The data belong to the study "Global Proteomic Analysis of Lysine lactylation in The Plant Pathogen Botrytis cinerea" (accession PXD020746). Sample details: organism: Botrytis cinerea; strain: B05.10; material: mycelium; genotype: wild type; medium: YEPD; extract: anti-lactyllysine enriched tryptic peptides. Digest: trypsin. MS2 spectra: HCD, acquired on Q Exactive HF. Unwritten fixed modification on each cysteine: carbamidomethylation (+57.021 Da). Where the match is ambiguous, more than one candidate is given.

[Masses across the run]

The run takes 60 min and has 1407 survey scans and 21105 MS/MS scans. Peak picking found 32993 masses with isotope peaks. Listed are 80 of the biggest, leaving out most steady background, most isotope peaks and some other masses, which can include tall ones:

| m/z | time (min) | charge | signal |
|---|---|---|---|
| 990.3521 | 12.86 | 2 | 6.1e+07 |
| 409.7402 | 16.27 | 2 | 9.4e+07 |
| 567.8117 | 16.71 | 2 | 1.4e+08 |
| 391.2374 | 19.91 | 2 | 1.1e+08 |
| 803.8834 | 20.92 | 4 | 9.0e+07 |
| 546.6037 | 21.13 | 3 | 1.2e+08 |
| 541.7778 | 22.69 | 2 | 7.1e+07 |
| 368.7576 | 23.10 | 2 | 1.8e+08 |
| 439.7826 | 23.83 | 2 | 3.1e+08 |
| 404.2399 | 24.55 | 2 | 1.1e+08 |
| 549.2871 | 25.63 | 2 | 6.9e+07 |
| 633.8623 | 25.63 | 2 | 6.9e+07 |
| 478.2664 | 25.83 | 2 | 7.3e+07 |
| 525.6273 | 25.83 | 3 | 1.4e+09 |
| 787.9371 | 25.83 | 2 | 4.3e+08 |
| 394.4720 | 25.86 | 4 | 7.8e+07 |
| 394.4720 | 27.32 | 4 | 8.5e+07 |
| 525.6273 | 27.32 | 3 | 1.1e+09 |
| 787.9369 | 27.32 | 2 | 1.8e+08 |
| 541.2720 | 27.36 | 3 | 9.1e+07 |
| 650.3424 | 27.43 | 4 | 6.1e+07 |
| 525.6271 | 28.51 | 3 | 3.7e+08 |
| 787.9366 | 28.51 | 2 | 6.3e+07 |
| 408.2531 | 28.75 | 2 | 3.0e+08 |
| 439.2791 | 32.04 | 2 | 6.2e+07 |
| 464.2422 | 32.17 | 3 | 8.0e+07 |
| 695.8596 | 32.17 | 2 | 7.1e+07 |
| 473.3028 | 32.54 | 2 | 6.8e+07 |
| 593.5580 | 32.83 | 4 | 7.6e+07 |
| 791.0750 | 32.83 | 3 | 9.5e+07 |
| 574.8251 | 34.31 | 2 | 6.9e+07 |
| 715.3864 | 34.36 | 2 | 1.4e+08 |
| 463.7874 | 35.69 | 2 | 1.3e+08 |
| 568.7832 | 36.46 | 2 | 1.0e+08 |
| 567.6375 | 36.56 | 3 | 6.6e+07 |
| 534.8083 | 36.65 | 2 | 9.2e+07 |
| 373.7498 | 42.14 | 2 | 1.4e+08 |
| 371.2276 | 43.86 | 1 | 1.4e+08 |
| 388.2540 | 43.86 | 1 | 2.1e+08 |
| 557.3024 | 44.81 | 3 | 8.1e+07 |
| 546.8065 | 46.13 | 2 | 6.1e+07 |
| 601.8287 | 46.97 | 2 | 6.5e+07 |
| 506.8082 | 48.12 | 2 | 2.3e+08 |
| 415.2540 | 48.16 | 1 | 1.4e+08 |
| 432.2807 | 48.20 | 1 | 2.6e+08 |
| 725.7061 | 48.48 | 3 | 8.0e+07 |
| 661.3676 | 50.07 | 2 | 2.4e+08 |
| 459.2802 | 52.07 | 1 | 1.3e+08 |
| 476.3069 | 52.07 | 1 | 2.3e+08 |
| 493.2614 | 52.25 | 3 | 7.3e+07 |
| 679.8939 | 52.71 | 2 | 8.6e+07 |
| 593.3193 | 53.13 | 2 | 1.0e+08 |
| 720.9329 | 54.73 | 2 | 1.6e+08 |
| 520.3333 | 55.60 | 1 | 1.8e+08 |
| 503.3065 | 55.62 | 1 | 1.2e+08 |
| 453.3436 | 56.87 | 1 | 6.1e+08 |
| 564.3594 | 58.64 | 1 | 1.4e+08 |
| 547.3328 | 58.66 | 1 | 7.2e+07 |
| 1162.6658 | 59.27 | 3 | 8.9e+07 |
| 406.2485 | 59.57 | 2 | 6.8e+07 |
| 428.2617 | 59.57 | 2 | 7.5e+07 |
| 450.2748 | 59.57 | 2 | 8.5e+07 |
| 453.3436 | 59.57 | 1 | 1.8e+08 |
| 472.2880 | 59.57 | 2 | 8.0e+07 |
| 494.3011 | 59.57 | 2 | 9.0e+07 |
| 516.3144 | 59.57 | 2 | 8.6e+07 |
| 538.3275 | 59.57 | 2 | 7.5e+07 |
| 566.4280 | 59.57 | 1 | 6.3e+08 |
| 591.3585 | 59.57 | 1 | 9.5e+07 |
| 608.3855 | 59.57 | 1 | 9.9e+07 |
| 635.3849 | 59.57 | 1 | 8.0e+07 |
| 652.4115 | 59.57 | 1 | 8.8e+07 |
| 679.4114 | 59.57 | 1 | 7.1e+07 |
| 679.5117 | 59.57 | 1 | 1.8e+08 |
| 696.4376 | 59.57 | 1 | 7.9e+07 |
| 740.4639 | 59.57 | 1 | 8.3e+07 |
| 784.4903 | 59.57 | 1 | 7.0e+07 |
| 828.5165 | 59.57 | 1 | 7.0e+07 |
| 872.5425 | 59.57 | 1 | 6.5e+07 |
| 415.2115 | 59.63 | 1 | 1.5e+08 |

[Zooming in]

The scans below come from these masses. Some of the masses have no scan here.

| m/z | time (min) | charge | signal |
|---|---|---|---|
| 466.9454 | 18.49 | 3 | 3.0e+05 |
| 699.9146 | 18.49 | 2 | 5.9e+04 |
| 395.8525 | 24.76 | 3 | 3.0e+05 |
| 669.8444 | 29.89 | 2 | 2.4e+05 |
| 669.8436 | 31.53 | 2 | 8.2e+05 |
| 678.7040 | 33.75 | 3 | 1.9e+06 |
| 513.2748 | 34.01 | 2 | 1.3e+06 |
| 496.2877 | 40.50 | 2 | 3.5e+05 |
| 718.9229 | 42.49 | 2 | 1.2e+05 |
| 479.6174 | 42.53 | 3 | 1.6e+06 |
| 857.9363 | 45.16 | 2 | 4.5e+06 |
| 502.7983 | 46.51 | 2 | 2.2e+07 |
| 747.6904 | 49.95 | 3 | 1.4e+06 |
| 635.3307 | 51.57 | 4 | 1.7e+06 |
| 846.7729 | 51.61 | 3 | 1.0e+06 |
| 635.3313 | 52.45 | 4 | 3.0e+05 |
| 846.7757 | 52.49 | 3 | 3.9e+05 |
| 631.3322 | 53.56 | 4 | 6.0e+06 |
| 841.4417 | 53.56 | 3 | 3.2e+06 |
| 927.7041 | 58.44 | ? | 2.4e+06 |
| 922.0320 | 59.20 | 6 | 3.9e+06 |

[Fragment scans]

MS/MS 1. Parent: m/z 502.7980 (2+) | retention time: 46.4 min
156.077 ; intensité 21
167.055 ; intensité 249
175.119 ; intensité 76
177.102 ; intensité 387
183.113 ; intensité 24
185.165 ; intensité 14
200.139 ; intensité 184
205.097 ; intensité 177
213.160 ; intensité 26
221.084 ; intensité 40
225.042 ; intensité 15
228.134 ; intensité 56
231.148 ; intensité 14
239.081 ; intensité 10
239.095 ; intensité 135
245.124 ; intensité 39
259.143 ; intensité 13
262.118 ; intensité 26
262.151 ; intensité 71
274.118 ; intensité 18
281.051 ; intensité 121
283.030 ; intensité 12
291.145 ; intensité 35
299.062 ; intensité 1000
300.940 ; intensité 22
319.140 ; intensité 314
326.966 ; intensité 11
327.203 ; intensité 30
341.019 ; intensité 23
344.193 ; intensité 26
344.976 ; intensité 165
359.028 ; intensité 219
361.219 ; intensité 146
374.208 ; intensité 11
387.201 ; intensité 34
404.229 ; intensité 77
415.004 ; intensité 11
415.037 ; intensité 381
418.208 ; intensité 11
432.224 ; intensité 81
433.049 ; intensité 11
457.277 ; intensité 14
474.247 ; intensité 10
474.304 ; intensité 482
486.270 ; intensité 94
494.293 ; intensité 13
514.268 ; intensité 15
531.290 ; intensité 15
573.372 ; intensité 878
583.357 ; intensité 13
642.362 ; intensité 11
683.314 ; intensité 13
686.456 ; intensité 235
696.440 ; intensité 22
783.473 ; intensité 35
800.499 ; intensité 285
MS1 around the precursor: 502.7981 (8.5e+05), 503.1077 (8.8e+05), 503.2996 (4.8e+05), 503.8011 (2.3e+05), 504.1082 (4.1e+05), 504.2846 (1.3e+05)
Suggested sequence: GFNIVLVSR
Assignment confidence: 0.50
Alternatives: GFNLVLVSR [0.50]
The I/L forms fit the peaks equally well.
Annotated peaks under the best match: 175.119 is y1, 177.102 is a2, 185.165 is IV-CO internal, 200.139 is NI-CO internal, 205.097 is b2, 213.160 is IV internal, 228.134 is NI internal, 245.124 is y2-NH3, 262.118 is FN internal, 262.151 is y2, 291.145 is a3, 319.140 is b3, 327.203 is NIV internal, 344.193 is y3-NH3, 361.219 is y3, 404.229 is a4, 432.224 is b4, 457.277 is y4-NH3, 474.304 is y4, 514.268 is b5-NH3, 531.290 is b5, 573.372 is y5, 686.456 is y6, 783.473 is y7-NH3, 800.499 is y7

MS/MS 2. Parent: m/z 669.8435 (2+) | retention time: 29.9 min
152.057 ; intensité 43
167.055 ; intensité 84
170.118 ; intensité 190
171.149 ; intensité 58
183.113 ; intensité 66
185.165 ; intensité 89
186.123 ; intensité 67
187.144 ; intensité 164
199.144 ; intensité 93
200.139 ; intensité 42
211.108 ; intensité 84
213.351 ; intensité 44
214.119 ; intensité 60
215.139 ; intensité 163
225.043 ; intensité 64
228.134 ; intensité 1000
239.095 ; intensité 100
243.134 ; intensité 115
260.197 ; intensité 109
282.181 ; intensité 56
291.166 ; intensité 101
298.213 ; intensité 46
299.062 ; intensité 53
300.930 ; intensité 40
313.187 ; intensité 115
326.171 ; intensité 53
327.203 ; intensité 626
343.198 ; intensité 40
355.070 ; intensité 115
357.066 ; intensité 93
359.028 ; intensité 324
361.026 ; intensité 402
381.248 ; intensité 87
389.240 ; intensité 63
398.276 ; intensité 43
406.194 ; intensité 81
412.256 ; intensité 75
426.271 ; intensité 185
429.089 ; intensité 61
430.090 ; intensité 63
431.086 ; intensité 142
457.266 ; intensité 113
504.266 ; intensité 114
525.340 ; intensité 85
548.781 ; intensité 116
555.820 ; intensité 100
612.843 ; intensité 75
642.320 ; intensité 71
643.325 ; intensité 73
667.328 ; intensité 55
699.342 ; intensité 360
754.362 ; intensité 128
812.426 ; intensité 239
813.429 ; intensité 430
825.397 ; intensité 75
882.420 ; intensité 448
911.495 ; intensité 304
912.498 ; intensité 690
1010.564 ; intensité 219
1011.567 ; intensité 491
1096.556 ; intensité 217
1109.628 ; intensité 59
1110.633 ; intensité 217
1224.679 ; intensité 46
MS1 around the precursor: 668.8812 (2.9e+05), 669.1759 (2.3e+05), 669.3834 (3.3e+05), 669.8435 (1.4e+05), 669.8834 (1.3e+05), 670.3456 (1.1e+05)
Suggested sequence: IEK(hib)GASYDEIK
Assignment confidence: 0.90
Alternatives: none found
Annotated peaks: 215.139 is a2, 243.134 is b2, 260.197 is y2, 389.240 is y3, 457.266 is b3, 504.266 is y4, 548.781 is y9^2, 667.328 is y5, 754.362 is y6, 825.397 is y7, 882.420 is y8, 1096.556 is y9

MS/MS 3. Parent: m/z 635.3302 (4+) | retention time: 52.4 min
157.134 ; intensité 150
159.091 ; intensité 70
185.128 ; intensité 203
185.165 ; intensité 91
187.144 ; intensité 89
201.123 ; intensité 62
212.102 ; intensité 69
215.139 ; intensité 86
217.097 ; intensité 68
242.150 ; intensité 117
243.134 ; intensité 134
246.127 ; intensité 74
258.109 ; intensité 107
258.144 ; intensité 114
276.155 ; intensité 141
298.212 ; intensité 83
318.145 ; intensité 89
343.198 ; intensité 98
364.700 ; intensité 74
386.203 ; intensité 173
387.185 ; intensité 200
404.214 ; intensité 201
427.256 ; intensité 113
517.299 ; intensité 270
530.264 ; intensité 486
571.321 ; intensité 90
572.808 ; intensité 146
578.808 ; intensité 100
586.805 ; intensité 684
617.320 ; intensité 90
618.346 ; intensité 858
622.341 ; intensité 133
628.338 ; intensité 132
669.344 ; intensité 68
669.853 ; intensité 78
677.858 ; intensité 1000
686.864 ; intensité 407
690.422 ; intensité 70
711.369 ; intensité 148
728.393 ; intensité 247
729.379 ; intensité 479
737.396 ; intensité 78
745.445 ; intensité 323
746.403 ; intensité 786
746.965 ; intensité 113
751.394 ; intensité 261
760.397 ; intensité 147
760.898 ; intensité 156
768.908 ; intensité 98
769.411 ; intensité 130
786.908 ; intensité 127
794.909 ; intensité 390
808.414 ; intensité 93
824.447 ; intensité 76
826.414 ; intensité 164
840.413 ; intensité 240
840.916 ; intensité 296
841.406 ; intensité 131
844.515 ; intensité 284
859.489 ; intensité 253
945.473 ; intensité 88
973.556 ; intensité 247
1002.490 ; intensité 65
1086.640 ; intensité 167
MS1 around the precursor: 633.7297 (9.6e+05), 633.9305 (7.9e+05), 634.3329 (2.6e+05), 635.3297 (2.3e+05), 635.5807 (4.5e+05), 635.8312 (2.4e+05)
Suggested sequence: M(ox)FRPLFHNLVTFCIQTIQEK
Assignment confidence: 0.99
Alternatives: none found
Annotated peaks: 187.144 is TI-CO internal, 201.123 is VT internal, 215.139 is TI internal, 242.150 is IQ internal, 258.109 is QE internal, 258.144 is y2-H2O, 276.155 is y2, 343.198 is IQT internal, 364.700 is y6-H2O^2, 386.203 is y3-H2O, 387.185 is y3-NH3, 404.214 is y3, 517.299 is y4, 530.264 is b8^2, 586.805 is b9^2, 618.346 is y5, 677.858 is b11-H2O^2, 686.864 is b11^2, 728.393 is y6-H2O, 729.379 is y6-NH3, 746.403 is y6, 751.394 is b12-H2O^2, 760.397 is b12^2, 760.898 is b12^2 13C, 808.414 is b6, 840.413 is b13^2, 840.916 is b13^2 13C, 859.489 is y7, 945.473 is b7, 1002.490 is y8-NH3

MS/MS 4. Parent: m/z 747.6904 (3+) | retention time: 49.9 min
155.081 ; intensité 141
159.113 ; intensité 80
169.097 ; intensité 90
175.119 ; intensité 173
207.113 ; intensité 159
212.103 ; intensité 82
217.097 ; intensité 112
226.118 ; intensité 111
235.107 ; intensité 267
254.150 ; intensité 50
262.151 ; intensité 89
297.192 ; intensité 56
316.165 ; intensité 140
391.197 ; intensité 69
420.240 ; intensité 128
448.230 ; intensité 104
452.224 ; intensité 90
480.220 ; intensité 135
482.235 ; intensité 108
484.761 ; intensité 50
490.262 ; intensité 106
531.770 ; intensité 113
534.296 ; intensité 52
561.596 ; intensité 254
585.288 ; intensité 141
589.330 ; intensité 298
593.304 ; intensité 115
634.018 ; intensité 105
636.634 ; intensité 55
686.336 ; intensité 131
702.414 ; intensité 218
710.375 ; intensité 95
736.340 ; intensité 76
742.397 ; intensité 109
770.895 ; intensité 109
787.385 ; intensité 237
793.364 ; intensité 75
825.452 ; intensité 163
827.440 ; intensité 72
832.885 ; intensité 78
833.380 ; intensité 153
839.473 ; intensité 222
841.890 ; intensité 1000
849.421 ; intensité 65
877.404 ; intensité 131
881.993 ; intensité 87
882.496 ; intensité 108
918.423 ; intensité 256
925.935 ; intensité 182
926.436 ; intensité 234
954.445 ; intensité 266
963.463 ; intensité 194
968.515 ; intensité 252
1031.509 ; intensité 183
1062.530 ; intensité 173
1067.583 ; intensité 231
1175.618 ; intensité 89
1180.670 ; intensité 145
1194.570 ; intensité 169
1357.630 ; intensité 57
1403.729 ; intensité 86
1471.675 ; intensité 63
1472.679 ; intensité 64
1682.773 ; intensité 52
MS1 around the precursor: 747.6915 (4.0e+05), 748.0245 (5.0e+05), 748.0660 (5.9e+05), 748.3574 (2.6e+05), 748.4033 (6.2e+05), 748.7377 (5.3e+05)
Suggested sequence: FSVGPAPNGGYYLMTTHWSR
Assignment confidence: 0.99
Alternatives: none found
Annotated peaks: 155.081 is GP internal, 169.097 is PA internal, 175.119 is y1, 207.113 is a2, 212.103 is PN internal, 217.097 is b2-H2O, 226.118 is GPA internal, 235.107 is b2, 254.150 is VGP internal, 262.151 is y2, 316.165 is b3-H2O, 391.197 is b4, 448.230 is y3, 585.288 is y4, 636.634 is y17^3, 686.336 is y5, 736.340 is y12^2, 787.385 is y6, 793.364 is y13^2, 832.885 is y14-H2O^2, 833.380 is y14-NH3^2, 841.890 is y14^2, 877.404 is y15^2, 918.423 is y7, 925.935 is y16^2, 926.436 is y16^2 13C, 954.445 is y17^2, 1031.509 is y8, 1194.570 is y9, 1357.630 is y10, 1471.675 is y12, 1472.679 is y12 13C, 1682.773 is y14

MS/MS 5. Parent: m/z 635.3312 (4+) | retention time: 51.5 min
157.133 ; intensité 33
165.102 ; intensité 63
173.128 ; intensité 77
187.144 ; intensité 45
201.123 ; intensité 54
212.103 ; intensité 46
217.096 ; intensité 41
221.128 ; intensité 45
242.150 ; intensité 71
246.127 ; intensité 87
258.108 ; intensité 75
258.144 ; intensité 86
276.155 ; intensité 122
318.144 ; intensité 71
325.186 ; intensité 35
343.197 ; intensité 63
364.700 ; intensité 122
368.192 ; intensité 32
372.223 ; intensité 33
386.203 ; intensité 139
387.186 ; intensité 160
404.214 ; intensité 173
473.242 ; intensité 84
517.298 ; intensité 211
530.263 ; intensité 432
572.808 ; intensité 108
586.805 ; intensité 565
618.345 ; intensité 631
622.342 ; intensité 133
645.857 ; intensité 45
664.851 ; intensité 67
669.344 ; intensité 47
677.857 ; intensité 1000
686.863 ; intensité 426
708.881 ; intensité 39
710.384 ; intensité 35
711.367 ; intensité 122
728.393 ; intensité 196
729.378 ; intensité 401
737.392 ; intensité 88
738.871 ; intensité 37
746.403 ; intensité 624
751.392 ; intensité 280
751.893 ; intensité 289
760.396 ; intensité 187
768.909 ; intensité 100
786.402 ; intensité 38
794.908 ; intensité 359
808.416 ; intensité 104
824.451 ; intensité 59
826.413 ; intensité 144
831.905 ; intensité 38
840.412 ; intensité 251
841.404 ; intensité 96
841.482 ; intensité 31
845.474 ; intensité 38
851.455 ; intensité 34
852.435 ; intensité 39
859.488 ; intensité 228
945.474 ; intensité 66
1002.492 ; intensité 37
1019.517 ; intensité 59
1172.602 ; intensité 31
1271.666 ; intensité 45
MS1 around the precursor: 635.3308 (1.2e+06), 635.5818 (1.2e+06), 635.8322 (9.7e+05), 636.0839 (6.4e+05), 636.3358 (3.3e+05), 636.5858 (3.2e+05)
The same precursor as scan 3. Shared peaks include that scan's b12^2, b13^2, y2, y3, y4, y5, y6 and y7.
Suggested sequence: M(ox)FRPLFHNLVTFCIQTIQEK
Assignment confidence: 0.99
Alternatives: none found
Annotated peaks: 173.128 is VT-CO internal, 201.123 is VT internal, 242.150 is IQ internal, 258.108 is QE internal, 258.144 is y2-H2O, 276.155 is y2, 325.186 is IQT-H2O internal, 343.197 is IQT internal, 364.700 is y6-H2O^2, 386.203 is y3-H2O, 387.186 is y3-NH3, 404.214 is y3, 473.242 is b7^2, 517.298 is y4, 530.263 is b8^2, 586.805 is b9^2, 618.345 is y5, 677.857 is b11-H2O^2, 686.863 is b11^2, 728.393 is y6-H2O, 729.378 is y6-NH3, 746.403 is y6, 751.392 is b12-H2O^2, 751.893 is b12-H2O^2 13C, 760.396 is b12^2, 808.416 is b6, 831.905 is b13-NH3^2, 840.412 is b13^2, 841.482 is y7-H2O, 859.488 is y7, 945.474 is b7, 1002.492 is y8-NH3, 1019.517 is y8, 1172.602 is b9, 1271.666 is b10

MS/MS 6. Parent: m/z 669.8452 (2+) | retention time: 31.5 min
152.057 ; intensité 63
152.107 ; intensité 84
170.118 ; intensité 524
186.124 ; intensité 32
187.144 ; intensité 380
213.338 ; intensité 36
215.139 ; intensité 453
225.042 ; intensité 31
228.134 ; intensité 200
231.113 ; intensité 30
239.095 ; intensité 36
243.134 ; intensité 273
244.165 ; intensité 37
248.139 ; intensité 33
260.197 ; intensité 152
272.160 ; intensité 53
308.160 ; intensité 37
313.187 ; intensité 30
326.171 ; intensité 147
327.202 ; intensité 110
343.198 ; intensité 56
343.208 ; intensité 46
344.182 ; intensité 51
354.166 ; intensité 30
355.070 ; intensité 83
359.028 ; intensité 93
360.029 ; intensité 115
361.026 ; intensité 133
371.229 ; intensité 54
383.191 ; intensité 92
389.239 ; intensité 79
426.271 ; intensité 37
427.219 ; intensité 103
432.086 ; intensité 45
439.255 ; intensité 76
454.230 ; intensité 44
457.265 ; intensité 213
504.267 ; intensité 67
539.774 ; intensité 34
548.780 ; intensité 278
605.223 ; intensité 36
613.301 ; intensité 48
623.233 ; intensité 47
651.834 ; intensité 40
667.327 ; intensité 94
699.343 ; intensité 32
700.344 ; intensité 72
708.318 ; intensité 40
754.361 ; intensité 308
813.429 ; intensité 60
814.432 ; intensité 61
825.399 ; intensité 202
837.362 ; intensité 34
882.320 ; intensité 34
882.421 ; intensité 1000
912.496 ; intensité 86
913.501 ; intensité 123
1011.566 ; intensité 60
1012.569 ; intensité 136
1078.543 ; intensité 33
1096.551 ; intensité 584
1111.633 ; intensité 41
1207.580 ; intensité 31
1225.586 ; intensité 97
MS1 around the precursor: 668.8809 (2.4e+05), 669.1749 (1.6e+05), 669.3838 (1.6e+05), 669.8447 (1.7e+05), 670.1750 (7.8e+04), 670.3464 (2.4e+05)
Same precursor as scan 2, but 2 min later. The peaks in common include scan 2's y3, y4, y5, y6, y7, y8, y9 and y9^2.
Suggested sequence: IEK(hib)GASYDEIK
Assignment confidence: 0.90
Alternatives: none found
Annotated peaks: 215.139 is a2, 243.134 is b2, 244.165 is K(hib)G-CO internal, 260.197 is y2, 272.160 is K(hib)G internal, 326.171 is EK(hib)-H2O internal, 343.198 is K(hib)GA internal, 344.182 is EK(hib) internal, 371.229 is y3-H2O, 389.239 is y3, 439.255 is b3-H2O, 457.265 is b3, 504.267 is y4, 539.774 is y9-H2O^2, 548.780 is y9^2, 613.301 is y10^2, 667.327 is y5, 754.361 is y6, 825.399 is y7, 882.421 is y8, 1078.543 is y9-H2O, 1096.551 is y9, 1207.580 is y10-H2O, 1225.586 is y10

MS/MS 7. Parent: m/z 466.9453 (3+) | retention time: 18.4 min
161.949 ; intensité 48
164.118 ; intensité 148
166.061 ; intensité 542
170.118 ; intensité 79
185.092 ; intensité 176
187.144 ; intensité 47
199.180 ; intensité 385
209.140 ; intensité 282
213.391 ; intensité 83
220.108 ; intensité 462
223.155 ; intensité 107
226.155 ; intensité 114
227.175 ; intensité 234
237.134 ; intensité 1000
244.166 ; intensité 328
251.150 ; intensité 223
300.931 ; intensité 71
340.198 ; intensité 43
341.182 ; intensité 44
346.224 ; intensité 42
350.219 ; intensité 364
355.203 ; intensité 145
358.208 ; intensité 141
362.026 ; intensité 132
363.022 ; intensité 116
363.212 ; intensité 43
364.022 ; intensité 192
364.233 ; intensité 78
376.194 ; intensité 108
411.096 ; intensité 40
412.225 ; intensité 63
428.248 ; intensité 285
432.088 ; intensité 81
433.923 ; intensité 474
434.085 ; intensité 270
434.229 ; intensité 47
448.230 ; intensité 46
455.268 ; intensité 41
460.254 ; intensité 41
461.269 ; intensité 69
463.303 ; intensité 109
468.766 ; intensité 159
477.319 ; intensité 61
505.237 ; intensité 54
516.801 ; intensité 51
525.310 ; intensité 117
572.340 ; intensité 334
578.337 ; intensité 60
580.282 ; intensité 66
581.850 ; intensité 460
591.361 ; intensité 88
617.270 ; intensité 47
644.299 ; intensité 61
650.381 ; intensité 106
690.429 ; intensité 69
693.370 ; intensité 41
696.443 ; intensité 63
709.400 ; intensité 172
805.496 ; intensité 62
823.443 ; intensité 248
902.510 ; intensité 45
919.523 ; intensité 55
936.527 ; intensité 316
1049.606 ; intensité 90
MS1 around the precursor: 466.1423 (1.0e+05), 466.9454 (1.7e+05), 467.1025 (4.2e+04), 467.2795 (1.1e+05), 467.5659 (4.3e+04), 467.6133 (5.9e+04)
Suggested sequence: VHLIINHK(hib)NPK
Assignment confidence: 0.90
Alternatives: none found
Annotated peaks: 199.180 is LI-CO internal, 209.140 is a2, 223.155 is HL-CO internal, 226.155 is y2-H2O, 227.175 is LI internal, 237.134 is b2, 244.166 is y2, 251.150 is HL internal, 340.198 is y3-H2O, 341.182 is y3-NH3, 350.219 is b3, 355.203 is y5^2, 358.208 is y3, 364.233 is HLI internal, 412.225 is y6^2, 433.923 is y10^3, 460.254 is y7-NH3^2, 461.269 is precursor-NH3^3, 463.303 is b4, 468.766 is y7^2, 477.319 is HLII internal, 516.801 is y8-NH3^2, 525.310 is y8^2, 572.340 is y4, 578.337 is b9^2, 580.282 is NHK(hib)N internal, 581.850 is y9^2, 650.381 is y10^2, 690.429 is b6, 709.400 is y5, 823.443 is y6, 936.527 is y7, 1049.606 is y8

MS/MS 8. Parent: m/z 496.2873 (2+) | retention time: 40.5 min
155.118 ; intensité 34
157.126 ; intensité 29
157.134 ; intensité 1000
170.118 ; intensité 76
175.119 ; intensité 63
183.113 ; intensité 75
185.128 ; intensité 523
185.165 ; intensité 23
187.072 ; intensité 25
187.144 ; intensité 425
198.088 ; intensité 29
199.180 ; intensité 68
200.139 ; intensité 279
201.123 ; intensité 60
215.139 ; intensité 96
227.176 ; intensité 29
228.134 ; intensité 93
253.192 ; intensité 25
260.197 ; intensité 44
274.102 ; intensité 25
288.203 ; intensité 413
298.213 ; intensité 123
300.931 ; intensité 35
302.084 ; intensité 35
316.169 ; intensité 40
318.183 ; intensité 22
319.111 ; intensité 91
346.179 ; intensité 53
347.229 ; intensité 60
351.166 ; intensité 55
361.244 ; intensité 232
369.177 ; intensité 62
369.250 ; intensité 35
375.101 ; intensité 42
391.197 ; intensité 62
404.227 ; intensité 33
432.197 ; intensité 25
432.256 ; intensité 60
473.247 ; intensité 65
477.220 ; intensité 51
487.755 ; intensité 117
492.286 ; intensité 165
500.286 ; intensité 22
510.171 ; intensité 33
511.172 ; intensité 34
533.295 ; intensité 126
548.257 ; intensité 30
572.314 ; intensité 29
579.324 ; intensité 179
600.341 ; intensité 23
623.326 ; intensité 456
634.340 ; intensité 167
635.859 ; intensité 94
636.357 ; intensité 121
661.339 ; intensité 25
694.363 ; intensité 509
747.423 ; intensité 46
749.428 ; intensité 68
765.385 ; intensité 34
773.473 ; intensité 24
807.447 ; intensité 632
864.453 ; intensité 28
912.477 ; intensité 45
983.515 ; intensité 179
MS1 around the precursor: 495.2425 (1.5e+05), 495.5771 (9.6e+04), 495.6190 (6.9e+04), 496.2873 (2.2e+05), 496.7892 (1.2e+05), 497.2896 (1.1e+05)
Suggested sequence: AILAMMK(hib)K
Assignment confidence: 0.80
Alternatives: AILAMMKK(hib) [0.10]
The peaks do not settle the modification site.
Annotated peaks under the best match: 157.134 is a2, 185.128 is b2, 199.180 is IL-CO internal, 227.176 is IL internal, 298.213 is b3, 316.169 is LAM internal, 318.183 is MK(hib)-CO internal, 346.179 is MK(hib) internal, 361.244 is y2, 369.250 is b4, 404.227 is y6^2, 477.220 is MMK(hib) internal, 492.286 is y3, 500.286 is b5, 548.257 is AMMK(hib) internal, 623.326 is y4, 694.363 is y5, 807.447 is y6

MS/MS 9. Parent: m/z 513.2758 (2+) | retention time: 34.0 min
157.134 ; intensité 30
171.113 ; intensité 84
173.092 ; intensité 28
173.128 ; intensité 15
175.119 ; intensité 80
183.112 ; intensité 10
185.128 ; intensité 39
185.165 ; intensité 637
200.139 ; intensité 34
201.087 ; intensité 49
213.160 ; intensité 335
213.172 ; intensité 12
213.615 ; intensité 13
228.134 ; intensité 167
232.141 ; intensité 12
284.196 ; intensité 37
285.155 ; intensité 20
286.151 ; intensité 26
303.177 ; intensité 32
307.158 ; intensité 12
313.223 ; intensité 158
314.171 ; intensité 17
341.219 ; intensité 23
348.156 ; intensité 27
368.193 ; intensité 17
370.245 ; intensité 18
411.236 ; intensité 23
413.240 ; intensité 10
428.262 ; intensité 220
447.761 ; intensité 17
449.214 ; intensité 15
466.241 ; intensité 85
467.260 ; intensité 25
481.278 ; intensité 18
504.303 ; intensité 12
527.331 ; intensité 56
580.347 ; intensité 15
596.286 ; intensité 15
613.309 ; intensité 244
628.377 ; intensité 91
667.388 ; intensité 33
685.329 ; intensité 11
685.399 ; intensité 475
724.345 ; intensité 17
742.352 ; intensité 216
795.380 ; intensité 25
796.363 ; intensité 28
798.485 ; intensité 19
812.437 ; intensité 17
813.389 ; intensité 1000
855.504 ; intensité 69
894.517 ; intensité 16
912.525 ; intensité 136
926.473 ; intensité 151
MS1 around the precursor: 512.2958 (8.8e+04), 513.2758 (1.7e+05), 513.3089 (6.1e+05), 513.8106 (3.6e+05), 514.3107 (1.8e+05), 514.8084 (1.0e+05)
Suggested sequence: VLAEFYQR
Assignment confidence: 0.99
Alternatives: none found
Annotated peaks: 157.134 is LA-CO internal, 173.092 is AE-CO internal, 175.119 is y1, 185.128 is LA internal, 185.165 is a2, 201.087 is AE internal, 213.160 is b2, 284.196 is b3, 286.151 is y2-NH3, 303.177 is y2, 307.158 is y4^2, 314.171 is LAE internal, 348.156 is AEF internal, 413.240 is b4, 449.214 is y3-NH3, 466.241 is y3, 596.286 is y4-NH3, 613.309 is y4, 724.345 is y5-H2O, 742.352 is y5, 795.380 is y6-H2O, 796.363 is y6-NH3, 813.389 is y6, 926.473 is y7

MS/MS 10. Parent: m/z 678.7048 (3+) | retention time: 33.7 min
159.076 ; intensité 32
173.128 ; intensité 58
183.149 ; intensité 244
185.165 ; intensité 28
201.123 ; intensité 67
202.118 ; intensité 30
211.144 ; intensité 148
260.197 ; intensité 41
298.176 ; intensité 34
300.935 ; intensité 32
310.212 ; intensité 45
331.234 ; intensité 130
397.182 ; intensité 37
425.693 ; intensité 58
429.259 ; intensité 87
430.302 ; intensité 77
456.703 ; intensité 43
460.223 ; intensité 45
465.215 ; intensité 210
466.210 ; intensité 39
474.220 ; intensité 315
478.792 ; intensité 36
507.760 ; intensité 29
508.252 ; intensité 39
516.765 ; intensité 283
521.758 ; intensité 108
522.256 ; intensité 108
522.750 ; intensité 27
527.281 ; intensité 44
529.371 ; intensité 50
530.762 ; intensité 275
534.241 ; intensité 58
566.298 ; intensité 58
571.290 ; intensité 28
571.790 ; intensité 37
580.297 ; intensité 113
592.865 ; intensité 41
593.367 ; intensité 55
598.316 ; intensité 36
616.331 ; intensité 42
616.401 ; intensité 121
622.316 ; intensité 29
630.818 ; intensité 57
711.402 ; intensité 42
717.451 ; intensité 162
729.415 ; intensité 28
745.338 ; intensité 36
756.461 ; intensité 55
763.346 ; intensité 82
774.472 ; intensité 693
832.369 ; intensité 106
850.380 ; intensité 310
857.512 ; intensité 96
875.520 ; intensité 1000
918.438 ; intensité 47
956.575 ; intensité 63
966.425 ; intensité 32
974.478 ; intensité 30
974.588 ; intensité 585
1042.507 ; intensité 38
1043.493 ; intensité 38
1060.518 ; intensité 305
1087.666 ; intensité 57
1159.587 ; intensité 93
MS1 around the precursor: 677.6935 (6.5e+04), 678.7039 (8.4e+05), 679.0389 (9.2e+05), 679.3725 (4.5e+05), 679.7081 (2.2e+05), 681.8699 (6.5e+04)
Suggested sequence: GPNQHTQSPIVTGTSVVALK
Assignment confidence: 0.99
Alternatives: none found
Annotated peaks: 159.076 is TG internal, 173.128 is VT-CO internal, 183.149 is PI-CO internal, 201.123 is VT internal, 211.144 is PI internal, 260.197 is y2, 298.176 is SPI internal, 310.212 is PIV internal, 331.234 is y3, 397.182 is b4, 425.693 is b8^2, 429.259 is y9-H2O^2, 430.302 is y4, 465.215 is b9-H2O^2, 474.220 is b9^2, 478.792 is y10-H2O^2, 521.758 is b10-H2O^2, 522.256 is b10-H2O^2 13C, 529.371 is y5, 530.762 is b10^2, 534.241 is b5, 571.290 is b11-H2O^2, 571.790 is b11-H2O^2 13C, 580.297 is b11^2, 592.865 is y12^2, 593.367 is y12^2 13C, 616.401 is y6, 630.818 is b12^2, 717.451 is y7, 745.338 is b7-H2O, 756.461 is y8-H2O, 763.346 is b7, 774.472 is y8, 832.369 is b8-H2O, 850.380 is b8, 857.512 is y9-H2O, 875.520 is y9, 956.575 is y10-H2O, 974.588 is y10, 1042.507 is b10-H2O, 1043.493 is b10-NH3, 1060.518 is b10, 1087.666 is y11, 1159.587 is b11

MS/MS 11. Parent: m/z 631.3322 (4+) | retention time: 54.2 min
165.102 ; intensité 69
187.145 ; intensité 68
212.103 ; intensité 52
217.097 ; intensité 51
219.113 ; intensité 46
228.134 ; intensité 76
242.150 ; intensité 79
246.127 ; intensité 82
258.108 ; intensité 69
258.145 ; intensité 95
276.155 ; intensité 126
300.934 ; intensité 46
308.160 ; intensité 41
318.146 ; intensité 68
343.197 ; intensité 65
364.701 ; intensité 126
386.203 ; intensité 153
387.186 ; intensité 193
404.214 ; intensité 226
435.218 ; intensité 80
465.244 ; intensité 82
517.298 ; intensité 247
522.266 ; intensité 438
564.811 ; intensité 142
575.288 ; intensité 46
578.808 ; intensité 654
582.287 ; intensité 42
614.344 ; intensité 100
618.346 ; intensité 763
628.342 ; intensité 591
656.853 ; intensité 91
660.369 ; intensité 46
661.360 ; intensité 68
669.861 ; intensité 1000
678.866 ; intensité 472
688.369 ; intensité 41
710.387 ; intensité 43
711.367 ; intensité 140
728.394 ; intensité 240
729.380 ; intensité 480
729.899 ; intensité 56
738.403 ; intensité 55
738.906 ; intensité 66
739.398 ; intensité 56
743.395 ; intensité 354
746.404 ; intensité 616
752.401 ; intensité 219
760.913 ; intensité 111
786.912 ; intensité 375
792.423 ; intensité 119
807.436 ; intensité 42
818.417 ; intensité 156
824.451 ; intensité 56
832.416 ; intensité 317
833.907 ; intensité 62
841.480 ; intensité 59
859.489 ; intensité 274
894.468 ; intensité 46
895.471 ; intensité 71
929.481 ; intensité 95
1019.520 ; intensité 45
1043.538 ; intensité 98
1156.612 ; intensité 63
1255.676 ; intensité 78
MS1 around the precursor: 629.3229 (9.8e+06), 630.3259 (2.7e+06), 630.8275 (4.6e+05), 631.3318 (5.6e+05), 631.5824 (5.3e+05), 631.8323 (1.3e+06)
Relative to scan 3, the neutral mass is about 15.99 Da lighter. The peaks in common include that scan's y2, y3, y4, y5, y6 and y7. Shifted by that mass, divided by the ion's charge: scan 3's b6 to 792.423, b7 to 929.481, b8^2 to 522.266, b9^2 to 578.808, b11^2 to 678.866.
Suggested sequence: MFRPLFHNLVTFCIQTIQEK
Assignment confidence: 0.99
Alternatives: none found
Annotated peaks: 228.134 is NL internal, 242.150 is IQ internal, 258.108 is QE internal, 258.145 is y2-H2O, 276.155 is y2, 343.197 is IQT internal, 364.701 is y6-H2O^2, 386.203 is b9^3, 387.186 is y3-NH3, 404.214 is y3, 435.218 is b3, 465.244 is b7^2, 517.298 is y4, 522.266 is b8^2, 575.288 is y9-NH3^2, 578.808 is b9^2, 618.346 is y5, 628.342 is b10^2, 669.861 is b11-H2O^2, 678.866 is b11^2, 728.394 is y6-H2O, 729.380 is y6-NH3, 743.395 is b12-H2O^2, 746.404 is y6, 752.401 is b12^2, 792.423 is b6, 832.416 is b13^2, 841.480 is y7-H2O, 859.489 is y7, 929.481 is b7, 1019.520 is y8, 1156.612 is b9, 1255.676 is b10

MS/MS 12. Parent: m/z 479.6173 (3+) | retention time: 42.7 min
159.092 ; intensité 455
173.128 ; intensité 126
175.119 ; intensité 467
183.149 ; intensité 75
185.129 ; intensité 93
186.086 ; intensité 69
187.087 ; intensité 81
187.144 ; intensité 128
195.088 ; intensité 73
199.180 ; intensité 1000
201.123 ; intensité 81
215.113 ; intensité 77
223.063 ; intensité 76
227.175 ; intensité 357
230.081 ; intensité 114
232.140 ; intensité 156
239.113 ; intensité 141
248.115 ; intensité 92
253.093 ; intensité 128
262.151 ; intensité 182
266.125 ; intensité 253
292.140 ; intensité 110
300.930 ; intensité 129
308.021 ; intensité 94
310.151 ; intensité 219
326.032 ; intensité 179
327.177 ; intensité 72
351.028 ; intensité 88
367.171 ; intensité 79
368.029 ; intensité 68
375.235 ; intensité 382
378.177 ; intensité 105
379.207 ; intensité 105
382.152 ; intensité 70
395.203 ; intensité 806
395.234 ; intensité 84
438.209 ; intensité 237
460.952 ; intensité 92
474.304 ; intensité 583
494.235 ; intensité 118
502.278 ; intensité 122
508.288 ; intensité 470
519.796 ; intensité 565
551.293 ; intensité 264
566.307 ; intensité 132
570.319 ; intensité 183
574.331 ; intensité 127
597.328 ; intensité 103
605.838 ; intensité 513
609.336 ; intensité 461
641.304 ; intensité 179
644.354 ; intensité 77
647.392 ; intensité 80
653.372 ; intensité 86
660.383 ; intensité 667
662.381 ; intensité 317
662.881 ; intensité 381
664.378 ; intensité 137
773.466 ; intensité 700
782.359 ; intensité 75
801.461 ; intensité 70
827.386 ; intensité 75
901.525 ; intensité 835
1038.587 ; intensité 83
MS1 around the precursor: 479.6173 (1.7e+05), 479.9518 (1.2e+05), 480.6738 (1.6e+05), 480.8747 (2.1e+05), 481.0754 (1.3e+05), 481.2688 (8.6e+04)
Suggested sequence: ILATHQLWVLSR
Assignment confidence: 0.99
Alternatives: none found
Annotated peaks: 159.092 is immonium W, 173.128 is LS-CO internal, 175.119 is y1, 185.129 is LA internal, 199.180 is a2, 201.123 is LS internal, 227.175 is b2, 239.113 is TH internal, 262.151 is y2, 266.125 is HQ internal, 292.140 is ATH-H2O internal, 310.151 is ATH internal, 367.171 is THQ internal, 375.235 is y3, 379.207 is HQL internal, 438.209 is ATHQ internal, 474.304 is y4, 519.796 is y8^2, 570.319 is y9^2, 597.328 is y10-NH3^2, 605.838 is y10^2, 653.372 is y11-H2O^2, 660.383 is y5, 662.381 is y11^2, 662.881 is y11^2 13C, 664.378 is b6, 773.466 is y6, 901.525 is y7, 1038.587 is y8

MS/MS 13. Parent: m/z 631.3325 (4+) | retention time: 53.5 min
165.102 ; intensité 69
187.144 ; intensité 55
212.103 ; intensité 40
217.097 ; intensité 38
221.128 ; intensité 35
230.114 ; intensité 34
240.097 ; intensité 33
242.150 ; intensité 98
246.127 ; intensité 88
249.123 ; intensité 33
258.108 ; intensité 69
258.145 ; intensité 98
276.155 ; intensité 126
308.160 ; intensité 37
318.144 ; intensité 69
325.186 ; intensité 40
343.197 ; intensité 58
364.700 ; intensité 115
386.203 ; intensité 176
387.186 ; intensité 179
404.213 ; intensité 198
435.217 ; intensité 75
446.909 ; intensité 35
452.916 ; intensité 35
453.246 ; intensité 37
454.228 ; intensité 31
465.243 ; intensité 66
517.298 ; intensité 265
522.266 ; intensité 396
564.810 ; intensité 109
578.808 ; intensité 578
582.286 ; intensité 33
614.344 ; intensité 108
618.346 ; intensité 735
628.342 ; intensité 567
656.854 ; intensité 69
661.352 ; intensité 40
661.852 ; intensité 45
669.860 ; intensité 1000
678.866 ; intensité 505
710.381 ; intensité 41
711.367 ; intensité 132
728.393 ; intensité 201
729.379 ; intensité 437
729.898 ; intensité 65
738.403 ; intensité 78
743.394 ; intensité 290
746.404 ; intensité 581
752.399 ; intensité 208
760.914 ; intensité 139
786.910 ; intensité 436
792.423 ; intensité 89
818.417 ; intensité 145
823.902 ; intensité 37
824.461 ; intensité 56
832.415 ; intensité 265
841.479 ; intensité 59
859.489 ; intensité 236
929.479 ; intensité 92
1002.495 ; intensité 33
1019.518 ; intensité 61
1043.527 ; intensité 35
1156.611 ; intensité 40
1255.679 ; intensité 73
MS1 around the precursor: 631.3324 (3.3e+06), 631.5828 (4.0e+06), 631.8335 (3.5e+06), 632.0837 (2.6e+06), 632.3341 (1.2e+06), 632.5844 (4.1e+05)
Same precursor as scan 11. The peaks in common include scan 11's b13^2, y2, y3, y4, y5, y6, y7 and y8.
Suggested sequence: MFRPLFHNLVTFCIQTIQEK
Assignment confidence: 0.99
Alternatives: none found
Annotated peaks: 212.103 is QT-H2O internal, 221.128 is TF-CO internal, 230.114 is QT internal, 240.097 is QE-H2O internal, 242.150 is IQ internal, 249.123 is TF internal, 258.108 is QE internal, 258.145 is y2-H2O, 276.155 is y2, 325.186 is IQT-H2O internal, 343.197 is IQT internal, 364.700 is y6-H2O^2, 386.203 is b9^3, 387.186 is y3-NH3, 404.213 is y3, 435.217 is b3, 452.916 is b11^3, 465.243 is b7^2, 517.298 is y4, 522.266 is b8^2, 578.808 is b9^2, 618.346 is y5, 628.342 is b10^2, 669.860 is b11-H2O^2, 678.866 is b11^2, 728.393 is y6-H2O, 729.379 is y6-NH3, 743.394 is b12-H2O^2, 746.404 is y6, 752.399 is b12^2, 792.423 is b6, 823.902 is b13-NH3^2, 832.415 is b13^2, 841.479 is y7-H2O, 859.489 is y7, 929.479 is b7, 1002.495 is y8-NH3, 1019.518 is y8, 1043.527 is b8, 1156.611 is b9, 1255.679 is b10

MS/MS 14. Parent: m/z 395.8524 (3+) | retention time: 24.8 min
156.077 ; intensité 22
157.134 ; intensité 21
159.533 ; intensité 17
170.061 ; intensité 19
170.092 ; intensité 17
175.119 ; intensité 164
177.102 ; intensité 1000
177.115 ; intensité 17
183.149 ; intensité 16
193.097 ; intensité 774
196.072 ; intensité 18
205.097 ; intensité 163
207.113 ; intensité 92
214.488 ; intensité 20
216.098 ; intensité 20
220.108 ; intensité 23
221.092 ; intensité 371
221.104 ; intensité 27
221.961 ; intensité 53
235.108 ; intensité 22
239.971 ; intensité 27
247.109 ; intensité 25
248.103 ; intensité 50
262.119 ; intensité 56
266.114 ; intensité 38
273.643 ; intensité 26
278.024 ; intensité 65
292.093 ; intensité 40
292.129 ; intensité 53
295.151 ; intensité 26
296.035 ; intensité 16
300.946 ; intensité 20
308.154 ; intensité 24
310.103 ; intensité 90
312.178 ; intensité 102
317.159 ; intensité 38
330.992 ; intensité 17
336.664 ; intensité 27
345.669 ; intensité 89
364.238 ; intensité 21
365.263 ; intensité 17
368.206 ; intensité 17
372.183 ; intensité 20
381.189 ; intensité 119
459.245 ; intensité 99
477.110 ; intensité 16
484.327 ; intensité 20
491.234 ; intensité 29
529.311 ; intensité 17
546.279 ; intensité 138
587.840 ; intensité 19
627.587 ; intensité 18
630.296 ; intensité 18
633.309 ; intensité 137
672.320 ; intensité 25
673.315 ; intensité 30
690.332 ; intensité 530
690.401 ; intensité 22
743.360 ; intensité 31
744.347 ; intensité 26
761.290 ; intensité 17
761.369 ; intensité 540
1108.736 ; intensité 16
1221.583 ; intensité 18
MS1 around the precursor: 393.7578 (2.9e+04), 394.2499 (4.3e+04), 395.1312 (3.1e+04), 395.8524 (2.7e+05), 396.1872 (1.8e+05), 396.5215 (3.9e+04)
Suggested sequence: GFGYAGSSFHR
Assignment confidence: 0.99
Alternatives: none found
Annotated peaks: 175.119 is y1, 177.102 is a2, 193.097 is GY-CO internal, 205.097 is b2, 207.113 is YA-CO internal, 216.098 is AGS internal, 221.092 is GY internal, 235.108 is YA internal, 262.119 is b3, 273.643 is y4^2, 292.129 is GYA internal, 295.151 is y2-NH3, 308.154 is y5-H2O^2, 312.178 is y2, 317.159 is y5^2, 336.664 is y6-H2O^2, 345.669 is y6^2, 372.183 is y7-H2O^2, 381.189 is y7^2, 459.245 is y3, 491.234 is y9^2, 546.279 is y4, 633.309 is y5, 672.320 is y6-H2O, 690.332 is y6, 743.360 is y7-H2O, 744.347 is y7-NH3, 761.369 is y7

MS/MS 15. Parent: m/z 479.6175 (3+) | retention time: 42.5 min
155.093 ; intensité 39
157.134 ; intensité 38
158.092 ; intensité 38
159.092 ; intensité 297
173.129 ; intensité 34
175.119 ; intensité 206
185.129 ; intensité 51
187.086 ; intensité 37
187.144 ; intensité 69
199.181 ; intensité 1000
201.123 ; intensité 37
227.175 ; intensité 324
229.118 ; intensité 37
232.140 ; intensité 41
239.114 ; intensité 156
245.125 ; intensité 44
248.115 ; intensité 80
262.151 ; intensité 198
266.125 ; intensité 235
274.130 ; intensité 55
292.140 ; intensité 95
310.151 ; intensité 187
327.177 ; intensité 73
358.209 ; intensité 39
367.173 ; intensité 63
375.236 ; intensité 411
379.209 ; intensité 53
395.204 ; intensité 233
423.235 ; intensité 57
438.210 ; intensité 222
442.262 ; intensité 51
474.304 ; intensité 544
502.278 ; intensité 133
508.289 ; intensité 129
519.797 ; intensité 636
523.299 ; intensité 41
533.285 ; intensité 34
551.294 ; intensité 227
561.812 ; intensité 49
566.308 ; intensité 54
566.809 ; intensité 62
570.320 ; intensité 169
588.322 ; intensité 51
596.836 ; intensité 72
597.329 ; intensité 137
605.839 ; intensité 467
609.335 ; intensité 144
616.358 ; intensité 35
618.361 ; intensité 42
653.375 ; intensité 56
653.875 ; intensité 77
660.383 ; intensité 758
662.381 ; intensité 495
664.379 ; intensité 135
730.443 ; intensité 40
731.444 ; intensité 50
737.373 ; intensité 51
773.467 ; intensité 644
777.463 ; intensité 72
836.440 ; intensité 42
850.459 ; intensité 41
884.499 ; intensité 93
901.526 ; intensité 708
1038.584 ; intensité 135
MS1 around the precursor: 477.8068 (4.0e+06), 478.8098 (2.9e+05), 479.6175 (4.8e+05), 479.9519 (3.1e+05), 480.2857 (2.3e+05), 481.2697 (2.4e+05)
The same precursor as scan 12 and at about the same time. Recurring here: that scan's y5, y6, y7, y8, y8^2, y9^2, y10^2 and y11^2.
Suggested sequence: ILATHQLWVLSR
Assignment confidence: 0.99
Alternatives: none found
Annotated peaks: 157.134 is LA-CO internal, 158.092 is y1-NH3, 159.092 is immonium W, 173.129 is LS-CO internal, 175.119 is y1, 185.129 is LA internal, 199.181 is a2, 201.123 is LS internal, 227.175 is b2, 239.114 is TH internal, 245.125 is y2-NH3, 262.151 is y2, 266.125 is HQ internal, 292.140 is ATH-H2O internal, 310.151 is ATH internal, 358.209 is y3-NH3, 367.173 is THQ internal, 375.236 is y3, 423.235 is LATH internal, 438.210 is ATHQ internal, 442.262 is y7-H2O^2, 474.304 is y4, 519.797 is y8^2, 523.299 is b9-NH3^2, 561.812 is y9-NH3^2, 570.320 is y9^2, 596.836 is y10-H2O^2, 597.329 is y10-NH3^2, 605.839 is y10^2, 653.375 is y11-H2O^2, 653.875 is y11-H2O^2 13C, 660.383 is y5, 662.381 is y11^2, 664.379 is b6, 773.467 is y6, 777.463 is b7, 884.499 is y7-NH3, 901.526 is y7, 1038.584 is y8
Apparently also in the isolation window: IQHDFWTIYGR (3+), giving 232.140 is y2, 379.209 is b3, 395.204 is y3, 508.289 is y4, 609.335 is y5

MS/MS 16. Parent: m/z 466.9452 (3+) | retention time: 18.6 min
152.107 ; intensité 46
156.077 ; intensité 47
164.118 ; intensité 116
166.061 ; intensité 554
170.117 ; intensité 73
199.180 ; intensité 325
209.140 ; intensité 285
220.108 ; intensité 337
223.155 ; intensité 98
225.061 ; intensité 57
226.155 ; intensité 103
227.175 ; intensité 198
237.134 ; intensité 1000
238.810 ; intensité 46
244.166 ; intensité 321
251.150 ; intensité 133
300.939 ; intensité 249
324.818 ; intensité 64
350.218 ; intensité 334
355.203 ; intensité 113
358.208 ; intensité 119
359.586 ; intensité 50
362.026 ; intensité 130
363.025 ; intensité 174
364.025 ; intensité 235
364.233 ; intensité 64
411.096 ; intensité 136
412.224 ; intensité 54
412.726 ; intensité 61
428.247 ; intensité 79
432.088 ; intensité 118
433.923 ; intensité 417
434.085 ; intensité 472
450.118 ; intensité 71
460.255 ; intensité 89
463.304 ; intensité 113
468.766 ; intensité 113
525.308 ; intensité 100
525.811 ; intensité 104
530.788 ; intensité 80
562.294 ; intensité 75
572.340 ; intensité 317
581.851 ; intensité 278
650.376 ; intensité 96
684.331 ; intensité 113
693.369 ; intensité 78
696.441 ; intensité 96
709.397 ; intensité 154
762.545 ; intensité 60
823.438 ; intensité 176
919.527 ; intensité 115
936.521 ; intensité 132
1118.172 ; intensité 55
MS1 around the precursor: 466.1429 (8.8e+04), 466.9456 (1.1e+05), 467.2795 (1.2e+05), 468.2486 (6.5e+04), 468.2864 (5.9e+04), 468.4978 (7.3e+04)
The same precursor as scan 7 and at about the same time. The peaks in common include that scan's y6, y6^2, y7, y7^2, y8^2, y9^2, y10^2 and y10^3.
Suggested sequence: VHLIINHK(hib)NPK
Assignment confidence: 0.90
Alternatives: none found
Annotated peaks: 199.180 is LI-CO internal, 209.140 is a2, 223.155 is HL-CO internal, 226.155 is y2-H2O, 227.175 is LI internal, 237.134 is b2, 244.166 is y2, 251.150 is HL internal, 350.218 is b3, 355.203 is y5^2, 358.208 is y3, 364.233 is HLI internal, 412.224 is y6^2, 433.923 is y10^3, 460.255 is y7-NH3^2, 463.304 is b4, 468.766 is y7^2, 525.308 is y8^2, 525.811 is y8^2 13C, 572.340 is y4, 581.851 is y9^2, 650.376 is y10^2, 709.397 is y5, 823.438 is y6, 936.521 is y7

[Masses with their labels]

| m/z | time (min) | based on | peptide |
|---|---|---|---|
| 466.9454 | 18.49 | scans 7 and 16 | VHLIINHK(hib)NPK |
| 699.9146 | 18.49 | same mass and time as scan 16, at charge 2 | VHLIINHK(hib)NPK |
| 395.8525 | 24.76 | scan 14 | GFGYAGSSFHR |
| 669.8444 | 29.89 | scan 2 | IEK(hib)GASYDEIK |
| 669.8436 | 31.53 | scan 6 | IEK(hib)GASYDEIK |
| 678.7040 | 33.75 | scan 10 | GPNQHTQSPIVTGTSVVALK |
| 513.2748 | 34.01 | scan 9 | VLAEFYQR |
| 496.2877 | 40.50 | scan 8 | AILAMMK(hib)K (site uncertain) |
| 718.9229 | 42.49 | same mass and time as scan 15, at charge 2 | ILATHQLWVLSR |
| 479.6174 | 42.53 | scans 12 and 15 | ILATHQLWVLSR |
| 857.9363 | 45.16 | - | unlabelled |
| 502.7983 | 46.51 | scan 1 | GFNIVLVSR (I or L uncertain) |
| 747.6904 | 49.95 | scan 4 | FSVGPAPNGGYYLMTTHWSR |
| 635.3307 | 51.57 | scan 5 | M(ox)FRPLFHNLVTFCIQTIQEK |
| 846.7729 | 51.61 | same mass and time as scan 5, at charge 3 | M(ox)FRPLFHNLVTFCIQTIQEK |
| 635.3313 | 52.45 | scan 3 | M(ox)FRPLFHNLVTFCIQTIQEK |
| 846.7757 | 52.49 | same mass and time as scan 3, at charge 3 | M(ox)FRPLFHNLVTFCIQTIQEK |
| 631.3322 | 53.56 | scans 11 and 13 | MFRPLFHNLVTFCIQTIQEK |
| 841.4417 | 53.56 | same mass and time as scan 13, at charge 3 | MFRPLFHNLVTFCIQTIQEK |
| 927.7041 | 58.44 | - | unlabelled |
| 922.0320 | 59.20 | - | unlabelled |